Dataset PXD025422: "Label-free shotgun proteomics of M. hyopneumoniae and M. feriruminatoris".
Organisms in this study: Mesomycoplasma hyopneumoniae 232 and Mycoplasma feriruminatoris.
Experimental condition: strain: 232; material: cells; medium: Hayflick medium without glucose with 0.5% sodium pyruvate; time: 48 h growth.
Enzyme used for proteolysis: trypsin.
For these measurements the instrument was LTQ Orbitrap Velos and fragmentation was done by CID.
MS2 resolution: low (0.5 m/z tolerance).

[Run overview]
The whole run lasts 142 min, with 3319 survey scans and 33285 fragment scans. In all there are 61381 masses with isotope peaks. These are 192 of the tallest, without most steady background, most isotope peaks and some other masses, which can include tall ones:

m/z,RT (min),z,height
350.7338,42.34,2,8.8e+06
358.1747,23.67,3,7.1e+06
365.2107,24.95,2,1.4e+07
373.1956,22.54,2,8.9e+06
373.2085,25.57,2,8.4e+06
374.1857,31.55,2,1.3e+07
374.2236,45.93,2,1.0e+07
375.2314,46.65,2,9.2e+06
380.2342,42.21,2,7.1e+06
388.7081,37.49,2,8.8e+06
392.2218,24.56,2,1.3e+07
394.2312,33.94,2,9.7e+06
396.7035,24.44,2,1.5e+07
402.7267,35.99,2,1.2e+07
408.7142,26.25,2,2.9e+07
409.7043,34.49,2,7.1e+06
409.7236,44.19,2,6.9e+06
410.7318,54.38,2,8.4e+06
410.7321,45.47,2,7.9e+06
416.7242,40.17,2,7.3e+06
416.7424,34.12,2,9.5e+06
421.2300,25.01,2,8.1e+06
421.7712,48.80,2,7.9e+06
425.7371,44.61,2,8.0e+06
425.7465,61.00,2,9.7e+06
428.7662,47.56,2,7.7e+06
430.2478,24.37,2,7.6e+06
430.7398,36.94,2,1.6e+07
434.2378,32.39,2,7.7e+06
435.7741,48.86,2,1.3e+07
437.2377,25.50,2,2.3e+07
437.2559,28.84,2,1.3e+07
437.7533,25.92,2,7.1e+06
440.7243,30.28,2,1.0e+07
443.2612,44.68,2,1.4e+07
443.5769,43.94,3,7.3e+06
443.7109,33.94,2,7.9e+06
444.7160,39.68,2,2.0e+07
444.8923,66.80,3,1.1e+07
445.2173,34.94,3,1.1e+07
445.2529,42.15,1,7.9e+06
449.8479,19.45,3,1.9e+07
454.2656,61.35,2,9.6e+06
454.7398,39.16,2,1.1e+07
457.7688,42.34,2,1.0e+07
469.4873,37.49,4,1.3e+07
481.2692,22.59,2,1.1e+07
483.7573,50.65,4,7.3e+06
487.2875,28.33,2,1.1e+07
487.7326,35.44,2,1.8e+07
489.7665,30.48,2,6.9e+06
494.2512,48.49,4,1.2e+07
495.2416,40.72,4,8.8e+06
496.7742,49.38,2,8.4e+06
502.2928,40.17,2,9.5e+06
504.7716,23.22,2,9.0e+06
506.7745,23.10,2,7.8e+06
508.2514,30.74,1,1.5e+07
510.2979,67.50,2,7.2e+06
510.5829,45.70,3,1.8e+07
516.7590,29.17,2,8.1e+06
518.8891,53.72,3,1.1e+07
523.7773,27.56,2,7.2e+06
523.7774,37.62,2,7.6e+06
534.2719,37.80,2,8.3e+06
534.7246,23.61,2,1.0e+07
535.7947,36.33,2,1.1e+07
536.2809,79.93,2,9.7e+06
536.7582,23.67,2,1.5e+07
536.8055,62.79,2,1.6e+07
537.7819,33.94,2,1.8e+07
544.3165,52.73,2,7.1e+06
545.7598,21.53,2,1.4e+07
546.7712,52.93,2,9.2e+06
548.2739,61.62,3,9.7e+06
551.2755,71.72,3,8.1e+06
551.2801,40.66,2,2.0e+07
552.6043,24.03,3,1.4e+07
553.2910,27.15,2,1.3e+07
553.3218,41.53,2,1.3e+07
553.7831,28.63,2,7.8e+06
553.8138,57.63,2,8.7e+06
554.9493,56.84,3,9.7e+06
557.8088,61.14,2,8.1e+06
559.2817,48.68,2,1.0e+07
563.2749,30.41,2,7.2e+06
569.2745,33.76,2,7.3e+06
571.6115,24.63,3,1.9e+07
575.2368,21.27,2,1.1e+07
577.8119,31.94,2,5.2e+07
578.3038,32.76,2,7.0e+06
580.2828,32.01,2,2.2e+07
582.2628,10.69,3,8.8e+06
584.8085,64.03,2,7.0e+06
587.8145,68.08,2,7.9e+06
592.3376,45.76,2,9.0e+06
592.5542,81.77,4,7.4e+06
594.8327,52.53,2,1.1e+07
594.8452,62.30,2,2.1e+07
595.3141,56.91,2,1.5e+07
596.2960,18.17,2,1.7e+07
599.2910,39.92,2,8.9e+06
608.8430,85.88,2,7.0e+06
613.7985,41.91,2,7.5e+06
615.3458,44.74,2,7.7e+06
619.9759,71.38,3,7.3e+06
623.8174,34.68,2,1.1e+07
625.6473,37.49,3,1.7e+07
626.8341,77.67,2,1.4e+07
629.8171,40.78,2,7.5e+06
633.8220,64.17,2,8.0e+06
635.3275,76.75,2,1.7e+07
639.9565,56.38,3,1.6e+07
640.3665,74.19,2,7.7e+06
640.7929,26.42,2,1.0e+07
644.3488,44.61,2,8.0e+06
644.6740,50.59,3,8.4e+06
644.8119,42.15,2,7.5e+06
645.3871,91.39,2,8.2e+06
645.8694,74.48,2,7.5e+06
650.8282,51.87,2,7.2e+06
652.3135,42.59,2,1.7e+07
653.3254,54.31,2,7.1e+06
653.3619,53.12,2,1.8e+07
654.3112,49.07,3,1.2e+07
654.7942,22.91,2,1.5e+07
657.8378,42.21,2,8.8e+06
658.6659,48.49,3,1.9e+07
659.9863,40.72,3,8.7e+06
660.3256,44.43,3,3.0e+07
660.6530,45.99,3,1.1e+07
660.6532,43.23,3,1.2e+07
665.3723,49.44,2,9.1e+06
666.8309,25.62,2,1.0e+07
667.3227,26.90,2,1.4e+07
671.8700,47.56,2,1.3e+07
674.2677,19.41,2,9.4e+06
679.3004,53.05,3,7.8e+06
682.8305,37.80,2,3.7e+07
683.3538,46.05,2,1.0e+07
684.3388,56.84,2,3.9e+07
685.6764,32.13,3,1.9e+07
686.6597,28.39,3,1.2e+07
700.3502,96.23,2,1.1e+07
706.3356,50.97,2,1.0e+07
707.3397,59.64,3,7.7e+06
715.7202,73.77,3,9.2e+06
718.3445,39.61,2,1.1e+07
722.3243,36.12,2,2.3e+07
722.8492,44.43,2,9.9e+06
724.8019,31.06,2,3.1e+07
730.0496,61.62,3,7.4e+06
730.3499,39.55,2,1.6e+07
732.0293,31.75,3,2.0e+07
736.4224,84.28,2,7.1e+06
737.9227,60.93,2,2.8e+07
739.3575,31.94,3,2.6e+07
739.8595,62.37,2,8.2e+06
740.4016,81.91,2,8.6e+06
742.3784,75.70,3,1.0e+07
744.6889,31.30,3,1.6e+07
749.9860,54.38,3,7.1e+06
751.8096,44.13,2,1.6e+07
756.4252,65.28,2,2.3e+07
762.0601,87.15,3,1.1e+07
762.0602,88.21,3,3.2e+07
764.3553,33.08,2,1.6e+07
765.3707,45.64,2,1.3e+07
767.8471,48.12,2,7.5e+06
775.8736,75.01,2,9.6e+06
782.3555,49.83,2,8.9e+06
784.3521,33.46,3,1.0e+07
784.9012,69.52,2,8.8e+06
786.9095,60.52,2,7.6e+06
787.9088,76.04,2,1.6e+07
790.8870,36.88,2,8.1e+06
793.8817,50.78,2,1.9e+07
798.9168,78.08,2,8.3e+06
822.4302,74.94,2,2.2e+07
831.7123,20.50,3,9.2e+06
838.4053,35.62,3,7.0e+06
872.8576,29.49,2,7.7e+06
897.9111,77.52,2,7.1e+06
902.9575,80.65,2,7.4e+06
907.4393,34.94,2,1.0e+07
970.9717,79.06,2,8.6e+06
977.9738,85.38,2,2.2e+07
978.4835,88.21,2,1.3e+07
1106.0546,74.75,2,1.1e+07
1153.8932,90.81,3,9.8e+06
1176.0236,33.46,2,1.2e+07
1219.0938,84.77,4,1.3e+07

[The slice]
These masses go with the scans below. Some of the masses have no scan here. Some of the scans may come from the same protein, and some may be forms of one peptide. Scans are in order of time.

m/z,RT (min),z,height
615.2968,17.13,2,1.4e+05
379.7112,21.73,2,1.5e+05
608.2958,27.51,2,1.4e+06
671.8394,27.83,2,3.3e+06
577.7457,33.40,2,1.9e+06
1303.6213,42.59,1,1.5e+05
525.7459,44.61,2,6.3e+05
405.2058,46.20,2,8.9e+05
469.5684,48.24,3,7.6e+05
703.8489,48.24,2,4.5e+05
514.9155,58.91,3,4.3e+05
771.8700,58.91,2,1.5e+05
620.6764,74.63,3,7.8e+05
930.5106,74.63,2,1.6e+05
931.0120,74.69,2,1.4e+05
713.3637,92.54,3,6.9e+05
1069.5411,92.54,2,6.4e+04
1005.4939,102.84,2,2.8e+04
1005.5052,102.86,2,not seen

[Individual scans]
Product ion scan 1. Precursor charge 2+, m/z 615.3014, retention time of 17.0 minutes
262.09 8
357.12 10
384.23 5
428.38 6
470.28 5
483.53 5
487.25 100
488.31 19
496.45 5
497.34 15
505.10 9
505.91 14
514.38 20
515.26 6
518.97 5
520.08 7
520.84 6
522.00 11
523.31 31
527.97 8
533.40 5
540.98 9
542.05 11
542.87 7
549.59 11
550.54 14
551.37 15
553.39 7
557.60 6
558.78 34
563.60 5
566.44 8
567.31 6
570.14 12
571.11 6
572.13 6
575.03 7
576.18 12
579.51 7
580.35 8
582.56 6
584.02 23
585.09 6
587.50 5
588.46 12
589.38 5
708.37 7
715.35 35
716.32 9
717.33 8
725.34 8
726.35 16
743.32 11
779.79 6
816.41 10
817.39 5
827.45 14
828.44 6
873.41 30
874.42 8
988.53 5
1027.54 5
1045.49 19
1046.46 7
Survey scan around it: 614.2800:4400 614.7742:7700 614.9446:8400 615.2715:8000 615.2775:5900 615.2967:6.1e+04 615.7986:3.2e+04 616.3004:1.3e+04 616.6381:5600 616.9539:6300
Best hit: LAGDGTNNPQSR 99%
Source protein: DUF1410 domain-containing protein (mhp446, Q600K9, Mesomycoplasma hyopneumoniae)
Fragment annotation:
262.09 y2
357.12 b4
470.28 y4-NH3
487.25 y4
488.31 y4 M+1
514.38 y10-H2O++
515.26 b6
523.31 y10++
558.78 y11++
715.35 y6
716.32 y6 M+1
725.34 b8-H2O
726.35 b8-NH3
743.32 b8
816.41 y7
817.39 y7 M+1
873.41 y8
874.42 y8 M+1
988.53 y9
1045.49 y10
1046.46 y10 M+1

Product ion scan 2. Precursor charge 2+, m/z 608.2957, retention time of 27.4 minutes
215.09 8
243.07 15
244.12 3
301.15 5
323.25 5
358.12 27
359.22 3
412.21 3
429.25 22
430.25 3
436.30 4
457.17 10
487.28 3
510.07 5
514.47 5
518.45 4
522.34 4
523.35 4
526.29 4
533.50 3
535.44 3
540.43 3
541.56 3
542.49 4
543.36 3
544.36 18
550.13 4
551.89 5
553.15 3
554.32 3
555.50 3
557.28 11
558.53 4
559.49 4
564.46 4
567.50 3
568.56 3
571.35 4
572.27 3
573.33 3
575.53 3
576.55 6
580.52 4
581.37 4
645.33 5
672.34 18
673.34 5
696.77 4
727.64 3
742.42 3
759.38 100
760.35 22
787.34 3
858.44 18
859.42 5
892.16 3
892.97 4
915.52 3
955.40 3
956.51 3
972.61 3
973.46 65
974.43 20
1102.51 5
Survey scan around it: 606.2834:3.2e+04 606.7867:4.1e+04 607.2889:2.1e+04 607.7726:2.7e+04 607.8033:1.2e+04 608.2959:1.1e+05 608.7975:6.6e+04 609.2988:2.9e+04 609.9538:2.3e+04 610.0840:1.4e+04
Best hit: IEDVSDQQGPK 99%
Source protein: DUF1410 domain-containing protein (mhp446, Q600K9, Mesomycoplasma hyopneumoniae)
Fragment annotation:
215.09 a2
243.07 b2
244.12 y2
301.15 y3
358.12 b3
359.22 b3 M+1
412.21 y4-NH3
429.25 y4
430.25 y4 M+1
457.17 b4
487.28 y9++
526.29 b5-H2O
544.36 b5
557.28 y5
672.34 y6
673.34 y6 M+1
742.42 y7-NH3
759.38 y7
760.35 y7 M+1
787.34 b7
858.44 y8
859.42 y8 M+1
915.52 b8
956.51 y9-NH3
973.46 y9
974.43 y9 M+1
1102.51 y10

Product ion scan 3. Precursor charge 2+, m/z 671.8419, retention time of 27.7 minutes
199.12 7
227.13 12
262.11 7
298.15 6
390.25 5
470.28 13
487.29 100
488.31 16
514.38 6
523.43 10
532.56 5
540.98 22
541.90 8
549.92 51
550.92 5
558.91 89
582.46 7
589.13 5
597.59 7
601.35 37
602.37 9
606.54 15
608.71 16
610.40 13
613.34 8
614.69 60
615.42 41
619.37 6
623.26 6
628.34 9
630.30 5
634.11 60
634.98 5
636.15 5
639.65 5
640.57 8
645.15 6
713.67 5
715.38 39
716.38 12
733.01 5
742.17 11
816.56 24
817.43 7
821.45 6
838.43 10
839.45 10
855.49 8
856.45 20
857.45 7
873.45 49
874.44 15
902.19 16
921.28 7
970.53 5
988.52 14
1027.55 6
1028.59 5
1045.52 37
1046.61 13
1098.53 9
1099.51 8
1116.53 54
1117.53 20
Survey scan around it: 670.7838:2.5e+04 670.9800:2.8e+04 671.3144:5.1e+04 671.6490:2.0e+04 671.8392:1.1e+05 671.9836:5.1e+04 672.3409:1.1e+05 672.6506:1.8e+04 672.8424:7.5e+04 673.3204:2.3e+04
Against scan 1, the neutral mass is about 113.08 Da heavier. The peaks in common include scan 1's y4, y6, y7, y8, y9, y10, y10++ and y11++. Moved by the same mass: scan 1's b4 to 470.28 (b5 here), b6 to 628.34 (b7 here), b8 to 856.45 (b9 here).
Best hit: ILAGDGTNNPQSR 99%
Source protein: DUF1410 domain-containing protein (mhp446, Q600K9, Mesomycoplasma hyopneumoniae)
Fragment annotation:
199.12 a2
227.13 b2
262.11 y2
298.15 b3
390.25 y3
470.28 b5
487.29 y4
488.31 y4 M+1
523.43 y10++
549.92 y11-H2O++
558.91 y11++
601.35 y5
602.37 y5 M+1
606.54 y12-H2O++
610.40 b7-H2O
615.42 y12++
628.34 b7
715.38 y6
716.38 y6 M+1
816.56 y7
817.43 y7 M+1
838.43 b9-H2O
855.49 y8-H2O
856.45 b9
857.45 b9 M+1
873.45 y8
874.44 y8 M+1
970.53 y9-H2O
988.52 y9
1027.55 y10-H2O
1045.52 y10
1046.61 y10 M+1
1098.53 y11-H2O
1116.53 y11
1117.53 y11 M+1

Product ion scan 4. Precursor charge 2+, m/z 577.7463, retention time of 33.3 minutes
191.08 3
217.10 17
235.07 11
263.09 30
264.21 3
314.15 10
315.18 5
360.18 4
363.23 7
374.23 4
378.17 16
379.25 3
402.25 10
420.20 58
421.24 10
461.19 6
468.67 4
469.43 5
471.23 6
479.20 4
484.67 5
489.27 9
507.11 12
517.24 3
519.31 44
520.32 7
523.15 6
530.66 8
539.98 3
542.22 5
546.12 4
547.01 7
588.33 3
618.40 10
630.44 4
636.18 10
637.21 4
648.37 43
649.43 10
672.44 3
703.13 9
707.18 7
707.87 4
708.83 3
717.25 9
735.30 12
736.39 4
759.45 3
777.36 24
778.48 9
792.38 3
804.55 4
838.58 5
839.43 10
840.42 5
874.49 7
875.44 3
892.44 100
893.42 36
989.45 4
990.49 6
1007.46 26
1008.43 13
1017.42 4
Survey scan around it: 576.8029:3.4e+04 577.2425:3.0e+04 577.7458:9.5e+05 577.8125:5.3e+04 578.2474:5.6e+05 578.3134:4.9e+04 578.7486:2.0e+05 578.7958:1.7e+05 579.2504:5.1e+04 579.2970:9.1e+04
Best hit: FDDEEVGSEK 99%
Source protein: DUF1410 domain-containing protein (mhp446, Q600K9, Mesomycoplasma hyopneumoniae)
Fragment annotation:
235.07 a2
263.09 b2
360.18 b3-H2O
363.23 y3
378.17 b3
379.25 b3 M+1
402.25 y4-H2O
420.20 y4
421.24 y4 M+1
479.20 a4
489.27 b4-H2O
507.11 b4
519.31 y5
520.32 y5 M+1
636.18 b5
637.21 b5 M+1
648.37 y6
649.43 y6 M+1
717.25 b6-H2O
735.30 b6
736.39 b6 M+1
759.45 y7-H2O
777.36 y7
778.48 y7 M+1
792.38 b7
874.49 y8-H2O
892.44 y8
893.42 y8 M+1
989.45 y9-H2O
1007.46 y9
1008.43 b9

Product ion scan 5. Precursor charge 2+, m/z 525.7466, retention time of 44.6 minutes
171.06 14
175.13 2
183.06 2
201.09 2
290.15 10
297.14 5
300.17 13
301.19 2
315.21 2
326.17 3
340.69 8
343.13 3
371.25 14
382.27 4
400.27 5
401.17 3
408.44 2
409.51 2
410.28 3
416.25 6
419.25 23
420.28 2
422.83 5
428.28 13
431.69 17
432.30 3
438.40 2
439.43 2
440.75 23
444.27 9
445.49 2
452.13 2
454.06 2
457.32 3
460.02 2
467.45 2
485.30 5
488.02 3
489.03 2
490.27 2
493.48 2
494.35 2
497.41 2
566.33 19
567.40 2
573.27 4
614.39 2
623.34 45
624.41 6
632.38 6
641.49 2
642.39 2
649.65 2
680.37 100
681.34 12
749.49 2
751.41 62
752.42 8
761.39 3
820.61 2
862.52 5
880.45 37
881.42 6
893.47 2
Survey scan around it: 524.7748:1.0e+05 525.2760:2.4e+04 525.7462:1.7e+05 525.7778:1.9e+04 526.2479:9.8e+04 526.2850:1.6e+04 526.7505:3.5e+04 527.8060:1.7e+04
Best hit: GIEAGGFEDR 99%
Source protein: DUF1410 domain-containing protein (mhp446, Q600K9, Mesomycoplasma hyopneumoniae)
Fragment annotation:
171.06 b2
290.15 y2
300.17 b3
340.69 y6++
371.25 b4
400.27 a5
410.28 b5-H2O
419.25 y3
420.28 y3 M+1
428.28 b5
440.75 y8++
457.32 a6
485.30 b6
497.41 y9++
566.33 y4
567.40 y4 M+1
614.39 b7-H2O
623.34 y5
624.41 y5 M+1
632.38 b7
680.37 y6
681.34 y6 M+1
751.41 y7
752.42 y7 M+1
761.39 b8
862.52 y8-H2O
880.45 y8
881.42 y8 M+1

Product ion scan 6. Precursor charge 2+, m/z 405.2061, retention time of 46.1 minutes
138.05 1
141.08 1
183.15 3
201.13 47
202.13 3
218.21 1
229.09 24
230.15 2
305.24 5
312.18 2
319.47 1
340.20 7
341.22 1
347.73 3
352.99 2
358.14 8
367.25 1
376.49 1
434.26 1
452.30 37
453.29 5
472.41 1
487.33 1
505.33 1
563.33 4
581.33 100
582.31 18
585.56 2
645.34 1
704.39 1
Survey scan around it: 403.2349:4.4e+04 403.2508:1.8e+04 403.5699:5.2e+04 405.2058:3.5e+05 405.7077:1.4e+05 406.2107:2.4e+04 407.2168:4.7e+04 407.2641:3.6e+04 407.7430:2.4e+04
Best hit: DLEFSAK 99%
Source protein: DUF1410 domain-containing protein (mhp446, Q600K9, Mesomycoplasma hyopneumoniae)
Fragment annotation:
201.13 a2
218.21 y2
229.09 b2
305.24 y3
340.20 b3-H2O
347.73 y6++
358.14 b3
452.30 y4
453.29 y4 M+1
563.33 y5-H2O
581.33 y5
582.31 y5 M+1

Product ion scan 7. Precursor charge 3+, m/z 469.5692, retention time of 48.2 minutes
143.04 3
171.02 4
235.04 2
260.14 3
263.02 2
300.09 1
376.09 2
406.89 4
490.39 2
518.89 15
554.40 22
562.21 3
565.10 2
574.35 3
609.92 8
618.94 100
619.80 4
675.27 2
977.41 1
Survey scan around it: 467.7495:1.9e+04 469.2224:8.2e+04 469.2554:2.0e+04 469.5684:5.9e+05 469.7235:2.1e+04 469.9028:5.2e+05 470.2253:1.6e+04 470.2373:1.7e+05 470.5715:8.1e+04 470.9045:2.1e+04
Compared with scan 5, the neutral mass is about 356.21 Da heavier. The peaks in common include scan 5's b2 and b3. Moved by the same mass, divided by the ion's charge: scan 5's y6++ to 518.89 (y9++ here), y8++ to 618.94 (y11++ here), y9++ to 675.27 (y12++ here).
Best hit: GIEAGGFEDRDIK 99%
Source protein: DUF1410 domain-containing protein (mhp446, Q600K9, Mesomycoplasma hyopneumoniae)
Fragment annotation:
143.04 a2
171.02 b2
260.14 y2
300.09 b3
518.89 y9++
554.40 y10++
574.35 b11++
609.92 y11-H2O++
618.94 y11++
675.27 y12++

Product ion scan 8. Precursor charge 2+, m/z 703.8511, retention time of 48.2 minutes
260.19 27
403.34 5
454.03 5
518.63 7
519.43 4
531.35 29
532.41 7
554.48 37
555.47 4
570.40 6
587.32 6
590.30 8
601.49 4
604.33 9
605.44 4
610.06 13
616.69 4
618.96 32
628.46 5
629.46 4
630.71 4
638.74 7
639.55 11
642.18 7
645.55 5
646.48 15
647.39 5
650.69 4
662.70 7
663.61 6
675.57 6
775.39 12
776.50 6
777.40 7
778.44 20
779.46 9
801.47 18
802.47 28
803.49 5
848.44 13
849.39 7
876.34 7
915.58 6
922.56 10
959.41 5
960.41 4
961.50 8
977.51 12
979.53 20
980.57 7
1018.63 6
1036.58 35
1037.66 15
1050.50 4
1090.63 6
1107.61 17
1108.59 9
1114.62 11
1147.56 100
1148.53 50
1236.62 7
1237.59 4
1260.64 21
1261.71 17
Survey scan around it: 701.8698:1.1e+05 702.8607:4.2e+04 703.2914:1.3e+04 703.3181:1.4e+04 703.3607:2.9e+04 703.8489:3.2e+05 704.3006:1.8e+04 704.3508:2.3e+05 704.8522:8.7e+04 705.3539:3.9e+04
Same neutral mass as scan 7, in a different charge state and at about the same time. Recurring here: that scan's y2, y10++, y11++ and y12++.
Best hit: GIEAGGFEDRDIK 99%
Source protein: DUF1410 domain-containing protein (mhp446, Q600K9, Mesomycoplasma hyopneumoniae)
Fragment annotation:
260.19 y2
531.35 y4
532.41 y4 M+1
554.48 y10++
604.33 a7
610.06 y11-H2O++
618.96 y11++
628.46 y5-H2O
646.48 y5
647.39 y5 M+1
675.57 y12++
775.39 y6
776.50 y6 M+1
848.44 a9
876.34 b9
922.56 y7
961.50 y8-H2O
979.53 y8
980.57 y8 M+1
1018.63 y9-H2O
1036.58 y9
1037.66 y9 M+1
1090.63 y10-NH3
1107.61 y10
1108.59 y10 M+1
1147.56 b11
1148.53 b11 M+1
1236.62 y11
1237.59 y11 M+1
1260.64 b12
1261.71 b12 M+1

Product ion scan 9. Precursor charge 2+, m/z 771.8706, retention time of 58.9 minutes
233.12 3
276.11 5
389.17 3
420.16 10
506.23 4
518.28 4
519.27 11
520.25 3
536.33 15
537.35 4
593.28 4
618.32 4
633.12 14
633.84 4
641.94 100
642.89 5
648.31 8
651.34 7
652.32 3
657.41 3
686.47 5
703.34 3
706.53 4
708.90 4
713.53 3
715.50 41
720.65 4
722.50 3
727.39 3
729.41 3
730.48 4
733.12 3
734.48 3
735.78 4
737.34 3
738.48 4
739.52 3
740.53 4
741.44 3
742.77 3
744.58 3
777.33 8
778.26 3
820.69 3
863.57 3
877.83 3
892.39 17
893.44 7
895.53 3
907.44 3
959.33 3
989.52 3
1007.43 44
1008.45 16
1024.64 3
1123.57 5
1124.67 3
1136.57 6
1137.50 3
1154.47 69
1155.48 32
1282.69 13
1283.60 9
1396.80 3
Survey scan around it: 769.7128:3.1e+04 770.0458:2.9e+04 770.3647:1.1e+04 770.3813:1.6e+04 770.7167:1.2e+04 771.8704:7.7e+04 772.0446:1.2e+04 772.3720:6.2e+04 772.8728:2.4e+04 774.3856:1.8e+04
Relative to scan 4, this peptide measures about 388.25 Da heavier. Shared peaks include scan 4's y4, y6, y7, y8 and y9. Shifted by that mass: that scan's b2 to 651.34 (b5 here), b4 to 895.53 (b7 here), b6 to 1123.57 (b9 here).
Best hit: IFKFDDEEVGSEK 99%
Source protein: DUF1410 domain-containing protein (mhp446, Q600K9, Mesomycoplasma hyopneumoniae)
Fragment annotation:
233.12 a2
276.11 y2
420.16 y4
518.28 b4-H2O
519.27 y5 or b4-NH3
536.33 b4
537.35 b4 M+1
641.94 y11++
648.31 y6
651.34 b5
652.32 b5 M+1
715.50 y12++
777.33 y7
778.26 y7 M+1
892.39 y8
893.44 y8 M+1
895.53 b7
1007.43 y9
1008.45 y9 M+1
1123.57 b9
1124.67 b9 M+1
1136.57 y10-H2O
1154.47 y10
1155.48 y10 M+1
1282.69 y11
1283.60 y11 M+1

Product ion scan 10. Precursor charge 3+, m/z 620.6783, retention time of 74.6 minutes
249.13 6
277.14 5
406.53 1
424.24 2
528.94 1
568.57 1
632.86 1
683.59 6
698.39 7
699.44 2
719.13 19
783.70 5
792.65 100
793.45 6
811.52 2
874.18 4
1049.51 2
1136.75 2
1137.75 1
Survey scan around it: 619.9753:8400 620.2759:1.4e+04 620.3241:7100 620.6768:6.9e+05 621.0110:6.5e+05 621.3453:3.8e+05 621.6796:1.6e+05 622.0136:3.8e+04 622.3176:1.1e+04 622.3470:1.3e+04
Best hit: LYFATKPEVISYSITK 99%
Source protein: DUF1410 domain-containing protein (mhp446, Q600K9, Mesomycoplasma hyopneumoniae)
Fragment annotation:
249.13 a2
277.14 b2
424.24 b3
683.59 y12++
698.39 y6
699.44 y6 M+1
719.13 y13++
792.65 y14++
811.52 y7
874.18 y15++
1049.51 b9

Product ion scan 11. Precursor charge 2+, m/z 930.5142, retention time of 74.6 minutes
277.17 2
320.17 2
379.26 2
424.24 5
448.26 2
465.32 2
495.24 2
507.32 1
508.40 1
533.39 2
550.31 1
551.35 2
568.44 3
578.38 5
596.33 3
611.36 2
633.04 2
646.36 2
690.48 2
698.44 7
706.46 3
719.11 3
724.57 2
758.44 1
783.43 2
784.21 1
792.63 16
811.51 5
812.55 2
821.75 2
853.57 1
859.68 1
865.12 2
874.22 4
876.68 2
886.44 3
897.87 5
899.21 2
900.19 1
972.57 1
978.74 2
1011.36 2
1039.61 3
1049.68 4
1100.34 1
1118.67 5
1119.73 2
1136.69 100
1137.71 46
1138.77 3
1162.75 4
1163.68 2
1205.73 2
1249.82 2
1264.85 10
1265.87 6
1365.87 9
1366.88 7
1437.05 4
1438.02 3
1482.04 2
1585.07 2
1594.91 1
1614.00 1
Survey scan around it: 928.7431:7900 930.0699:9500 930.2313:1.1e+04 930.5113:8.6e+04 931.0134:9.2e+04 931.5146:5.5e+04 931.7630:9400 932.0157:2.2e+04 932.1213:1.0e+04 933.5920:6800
The same neutral mass as scan 10, at another charge and at about the same time. The peaks in common include scan 10's b2, b3, b9, y6, y7, y13++, y14++ and y15++.
Best hit: LYFATKPEVISYSITK 99%
Source protein: DUF1410 domain-containing protein (mhp446, Q600K9, Mesomycoplasma hyopneumoniae)
Fragment annotation:
277.17 b2
424.24 b3
568.44 a5
578.38 b5-H2O
596.33 b5
611.36 y5
698.44 y6
706.46 b6-H2O
719.11 y13++
792.63 y14++
811.51 y7
812.55 y7 M+1
874.22 y15++
1039.61 y9
1049.68 b9
1118.67 y10-H2O
1136.69 y10
1137.71 y10 M+1
1162.75 b10
1163.68 b10 M+1
1264.85 y11
1265.87 y11 M+1
1365.87 y12
1366.88 y12 M+1

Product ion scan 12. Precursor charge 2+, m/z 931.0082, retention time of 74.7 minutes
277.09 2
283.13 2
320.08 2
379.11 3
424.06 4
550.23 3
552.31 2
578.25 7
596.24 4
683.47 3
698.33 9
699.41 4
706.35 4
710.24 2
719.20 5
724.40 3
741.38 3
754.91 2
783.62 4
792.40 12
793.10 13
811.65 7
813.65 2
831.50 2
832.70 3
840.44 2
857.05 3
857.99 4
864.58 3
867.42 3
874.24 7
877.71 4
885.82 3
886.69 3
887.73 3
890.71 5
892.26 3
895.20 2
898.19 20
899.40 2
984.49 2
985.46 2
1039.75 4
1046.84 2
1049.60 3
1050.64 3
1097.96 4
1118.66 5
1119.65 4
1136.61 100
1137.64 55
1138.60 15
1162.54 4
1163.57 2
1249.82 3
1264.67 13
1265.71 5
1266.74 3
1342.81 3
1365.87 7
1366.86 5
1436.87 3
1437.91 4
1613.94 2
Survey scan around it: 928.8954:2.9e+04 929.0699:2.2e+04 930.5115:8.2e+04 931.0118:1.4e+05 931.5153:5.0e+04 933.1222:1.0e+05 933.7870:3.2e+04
Best hit: LYFATKPEVISYSITK at M+1 99%
Source protein: DUF1410 domain-containing protein (mhp446, Q600K9, Mesomycoplasma hyopneumoniae)
Fragment annotation:
277.09 b2
424.06 b3
578.25 b5-H2O
596.24 b5
683.47 y12++
698.33 y6
699.41 y6 M+1
706.35 b6-H2O
724.40 b6
792.40 y14++
1049.60 b9
1118.66 y10-H2O
1136.61 y10
1137.64 y10 M+1
1162.54 b10
1163.57 b10 M+1
1249.82 b11
1264.67 y11
1265.71 y11 M+1
1365.87 y12
1366.86 y12 M+1
1436.87 y13

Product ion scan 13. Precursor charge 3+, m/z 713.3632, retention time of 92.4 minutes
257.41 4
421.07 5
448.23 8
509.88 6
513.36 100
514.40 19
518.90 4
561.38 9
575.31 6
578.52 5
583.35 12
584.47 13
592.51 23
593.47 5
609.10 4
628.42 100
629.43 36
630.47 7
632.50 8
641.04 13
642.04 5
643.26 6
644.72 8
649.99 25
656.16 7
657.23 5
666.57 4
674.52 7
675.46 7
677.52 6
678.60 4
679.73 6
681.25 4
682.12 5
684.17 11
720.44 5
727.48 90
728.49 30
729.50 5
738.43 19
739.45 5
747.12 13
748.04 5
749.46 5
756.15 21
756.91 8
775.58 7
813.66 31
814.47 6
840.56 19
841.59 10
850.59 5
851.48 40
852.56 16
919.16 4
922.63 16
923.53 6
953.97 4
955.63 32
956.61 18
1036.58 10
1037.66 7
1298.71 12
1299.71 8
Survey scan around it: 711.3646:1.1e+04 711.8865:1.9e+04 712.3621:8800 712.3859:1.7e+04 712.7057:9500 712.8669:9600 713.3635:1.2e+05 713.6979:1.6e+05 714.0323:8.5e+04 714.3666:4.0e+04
Best hit: KDETTYIANFDIVDPLAGR 99%
Source protein: DUF1410 domain-containing protein (mhp446, Q600K9, Mesomycoplasma hyopneumoniae)
Fragment annotation:
257.41 y5++
509.88 b9-H2O++
513.36 y5
514.40 y5 M+1
518.90 b9++
575.31 b5
583.35 b10-H2O++
592.51 b10++
609.10 y11++
628.42 y6
629.43 y6 M+1
641.04 b11-H2O++
644.72 y12++
649.99 b11++
720.44 b6-H2O
727.48 y7
728.49 y7 M+1
738.43 b6
739.45 b6 M+1
747.12 b13-H2O++
756.15 b13++
813.66 b14++
840.56 y8
841.59 y8 M+1
851.48 b7
852.56 b7 M+1
922.63 b8
923.53 b8 M+1
953.97 b17++
955.63 y9
956.61 y9 M+1
1036.58 b9
1037.66 b9 M+1
1298.71 b11
1299.71 b11 M+1

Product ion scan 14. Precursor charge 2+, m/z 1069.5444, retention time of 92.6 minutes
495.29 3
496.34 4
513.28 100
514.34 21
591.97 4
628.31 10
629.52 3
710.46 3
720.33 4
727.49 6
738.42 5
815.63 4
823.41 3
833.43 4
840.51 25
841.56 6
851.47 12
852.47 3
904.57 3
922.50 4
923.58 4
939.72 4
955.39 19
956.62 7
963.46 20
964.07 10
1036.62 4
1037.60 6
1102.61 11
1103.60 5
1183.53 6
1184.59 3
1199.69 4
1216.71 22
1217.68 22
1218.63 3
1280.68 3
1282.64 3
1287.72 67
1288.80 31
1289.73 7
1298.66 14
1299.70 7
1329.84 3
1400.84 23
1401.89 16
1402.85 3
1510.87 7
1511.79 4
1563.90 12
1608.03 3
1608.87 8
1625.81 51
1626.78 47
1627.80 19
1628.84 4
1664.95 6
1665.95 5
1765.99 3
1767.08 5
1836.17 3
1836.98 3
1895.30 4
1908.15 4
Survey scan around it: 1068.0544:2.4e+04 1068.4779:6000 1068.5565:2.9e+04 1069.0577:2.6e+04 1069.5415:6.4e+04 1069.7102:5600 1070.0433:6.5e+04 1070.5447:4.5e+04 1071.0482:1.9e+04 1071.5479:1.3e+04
The same neutral mass as scan 13, in a different charge state and at about the same time. The peaks in common include that scan's b8, b9, b11, y5, y6, y7, y8 and y9.
Best hit: KDETTYIANFDIVDPLAGR 99%
Source protein: DUF1410 domain-containing protein (mhp446, Q600K9, Mesomycoplasma hyopneumoniae)
Fragment annotation:
495.29 y5-H2O
496.34 y5-NH3
513.28 y5
514.34 y5 M+1
628.31 y6
720.33 b6-H2O
727.49 y7
738.42 b6
833.43 b7-H2O
840.51 y8
841.56 y8 M+1
851.47 b7
852.47 b7 M+1
904.57 b8-H2O
922.50 b8
955.39 y9
1036.62 b9
1102.61 y10
1103.60 y10 M+1
1183.53 b10
1184.59 b10 M+1
1199.69 y11-NH3
1216.71 y11
1280.68 b11-H2O
1287.72 y12
1288.80 y12 M+1
1298.66 b11
1299.70 b11 M+1
1400.84 y13
1401.89 y13 M+1
1510.87 b13
1511.79 b13 M+1
1563.90 y14
1608.87 b14-NH3
1625.81 b14
1626.78 b14 M+1
1664.95 y15
1665.95 y15 M+1
1765.99 y16

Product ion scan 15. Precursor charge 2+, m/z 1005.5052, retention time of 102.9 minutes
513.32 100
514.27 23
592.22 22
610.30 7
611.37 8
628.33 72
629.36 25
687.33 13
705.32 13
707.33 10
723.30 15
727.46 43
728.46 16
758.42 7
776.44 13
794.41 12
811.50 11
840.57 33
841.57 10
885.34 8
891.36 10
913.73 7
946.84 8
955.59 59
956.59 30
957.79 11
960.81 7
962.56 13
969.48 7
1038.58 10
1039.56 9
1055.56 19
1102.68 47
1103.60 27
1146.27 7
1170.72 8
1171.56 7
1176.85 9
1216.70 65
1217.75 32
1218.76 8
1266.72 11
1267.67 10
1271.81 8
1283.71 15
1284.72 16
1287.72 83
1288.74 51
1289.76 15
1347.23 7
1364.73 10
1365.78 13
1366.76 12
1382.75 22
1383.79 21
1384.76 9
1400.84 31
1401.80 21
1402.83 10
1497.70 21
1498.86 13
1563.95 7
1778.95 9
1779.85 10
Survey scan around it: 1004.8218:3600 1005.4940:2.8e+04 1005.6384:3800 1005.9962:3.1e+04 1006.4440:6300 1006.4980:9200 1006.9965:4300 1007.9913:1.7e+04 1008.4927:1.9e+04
Compared with scan 13, the neutral mass is about 128.07 Da lighter. Recurring here: that scan's y5, y6, y7, y8 and y9. Shifted by that mass: scan 13's b6 to 610.30 (b5 here), b7 to 723.30 (b6 here), b8 to 794.41 (b7 here), b11 to 1170.72 (b10 here).
Best hit: DETTYIANFDIVDPLAGR 90%
Source protein: DUF1410 domain-containing protein (mhp446, Q600K9, Mesomycoplasma hyopneumoniae)
Fragment annotation:
513.32 y5
514.27 y5 M+1
592.22 b5-H2O
610.30 b5
611.37 y6-NH3
628.33 y6
629.36 y6 M+1
705.32 b6-H2O
723.30 b6
727.46 y7
728.46 y7 M+1
776.44 b7-H2O
794.41 b7
840.57 y8
841.57 y8 M+1
891.36 b8-NH3
955.59 y9
956.59 y9 M+1
1038.58 b9-NH3
1055.56 b9
1102.68 y10
1103.60 y10 M+1
1170.72 b10
1171.56 b10 M+1
1216.70 y11
1217.75 y11 M+1
1283.71 b11
1287.72 y12
1288.74 y12 M+1
1364.73 b12-H2O
1365.78 b12-NH3
1366.76 b12-NH3 M+1
1382.75 b12
1400.84 y13
1401.80 y13 M+1
1497.70 b13
1498.86 b13 M+1
1563.95 y14
1778.95 b16
1779.85 b16 M+1

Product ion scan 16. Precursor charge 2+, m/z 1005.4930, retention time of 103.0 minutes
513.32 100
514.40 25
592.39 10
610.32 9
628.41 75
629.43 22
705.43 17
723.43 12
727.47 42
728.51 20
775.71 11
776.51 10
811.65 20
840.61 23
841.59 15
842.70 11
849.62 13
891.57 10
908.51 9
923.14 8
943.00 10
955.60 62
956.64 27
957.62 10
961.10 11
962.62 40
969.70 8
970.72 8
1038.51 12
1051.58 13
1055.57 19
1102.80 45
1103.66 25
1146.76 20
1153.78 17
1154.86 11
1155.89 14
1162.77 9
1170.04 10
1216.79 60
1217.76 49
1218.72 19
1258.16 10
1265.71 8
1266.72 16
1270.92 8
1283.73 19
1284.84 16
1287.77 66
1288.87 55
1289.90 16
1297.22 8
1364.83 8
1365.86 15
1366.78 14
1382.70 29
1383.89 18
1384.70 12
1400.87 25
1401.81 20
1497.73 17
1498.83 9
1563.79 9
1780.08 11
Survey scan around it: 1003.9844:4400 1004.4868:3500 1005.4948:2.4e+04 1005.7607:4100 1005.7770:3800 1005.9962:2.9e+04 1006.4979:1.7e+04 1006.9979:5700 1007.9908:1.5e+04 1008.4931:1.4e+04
Same precursor as scan 15 and at about the same time. Shared peaks include that scan's y7, y8, y9, y10, y11, y12, y13 and y14.
Best hit: DETTYIANFDIVDPLAGR 99%
Source protein: DUF1410 domain-containing protein (mhp446, Q600K9, Mesomycoplasma hyopneumoniae)
Fragment annotation:
513.32 y5
514.40 y5 M+1
592.39 b5-H2O
610.32 b5
628.41 y6
629.43 y6 M+1
705.43 b6-H2O
723.43 b6
727.47 y7
728.51 y7 M+1
840.61 y8
841.59 y8 M+1
891.57 b8-NH3
908.51 b8
955.60 y9
956.64 y9 M+1
1038.51 b9-NH3
1055.57 b9
1102.80 y10
1103.66 y10 M+1
1216.79 y11
1217.76 y11 M+1
1265.71 b11-H2O
1266.72 b11-NH3
1283.73 b11
1284.84 b11 M+1
1287.77 y12
1288.87 y12 M+1
1364.83 b12-H2O
1382.70 b12
1383.89 b12 M+1
1400.87 y13
1401.81 y13 M+1
1497.73 b13
1498.83 b13 M+1
1563.79 y14

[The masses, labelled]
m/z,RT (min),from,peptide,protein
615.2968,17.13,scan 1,LAGDGTNNPQSR,mhp446
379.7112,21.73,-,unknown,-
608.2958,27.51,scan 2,IEDVSDQQGPK,mhp446
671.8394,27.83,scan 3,ILAGDGTNNPQSR,mhp446
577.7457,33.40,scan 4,FDDEEVGSEK,mhp446
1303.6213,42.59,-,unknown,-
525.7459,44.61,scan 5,GIEAGGFEDR,mhp446
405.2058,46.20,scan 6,DLEFSAK,mhp446
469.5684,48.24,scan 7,GIEAGGFEDRDIK,mhp446
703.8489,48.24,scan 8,GIEAGGFEDRDIK,mhp446
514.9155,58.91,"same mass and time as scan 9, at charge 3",IFKFDDEEVGSEK,mhp446
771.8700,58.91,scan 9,IFKFDDEEVGSEK,mhp446
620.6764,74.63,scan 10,LYFATKPEVISYSITK,mhp446
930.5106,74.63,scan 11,LYFATKPEVISYSITK,mhp446
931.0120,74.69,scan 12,LYFATKPEVISYSITK at M+1,mhp446
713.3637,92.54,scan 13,KDETTYIANFDIVDPLAGR,mhp446
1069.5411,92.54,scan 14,KDETTYIANFDIVDPLAGR,mhp446
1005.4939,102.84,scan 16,DETTYIANFDIVDPLAGR,mhp446
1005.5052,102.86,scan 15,DETTYIANFDIVDPLAGR,mhp446

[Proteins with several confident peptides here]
- Scans 1, 2, 3, 4, 5, 6, 7, 8, 9, 10, 11, 12, 13, 14, 15 and 16: 11 peptides of DUF1410 domain-containing protein (mhp446, Q600K9, Mesomycoplasma hyopneumoniae). These scans cover residues 1597-1607, 1611-1623, 1636-1683 and 1689-1708 of its 3834 residues.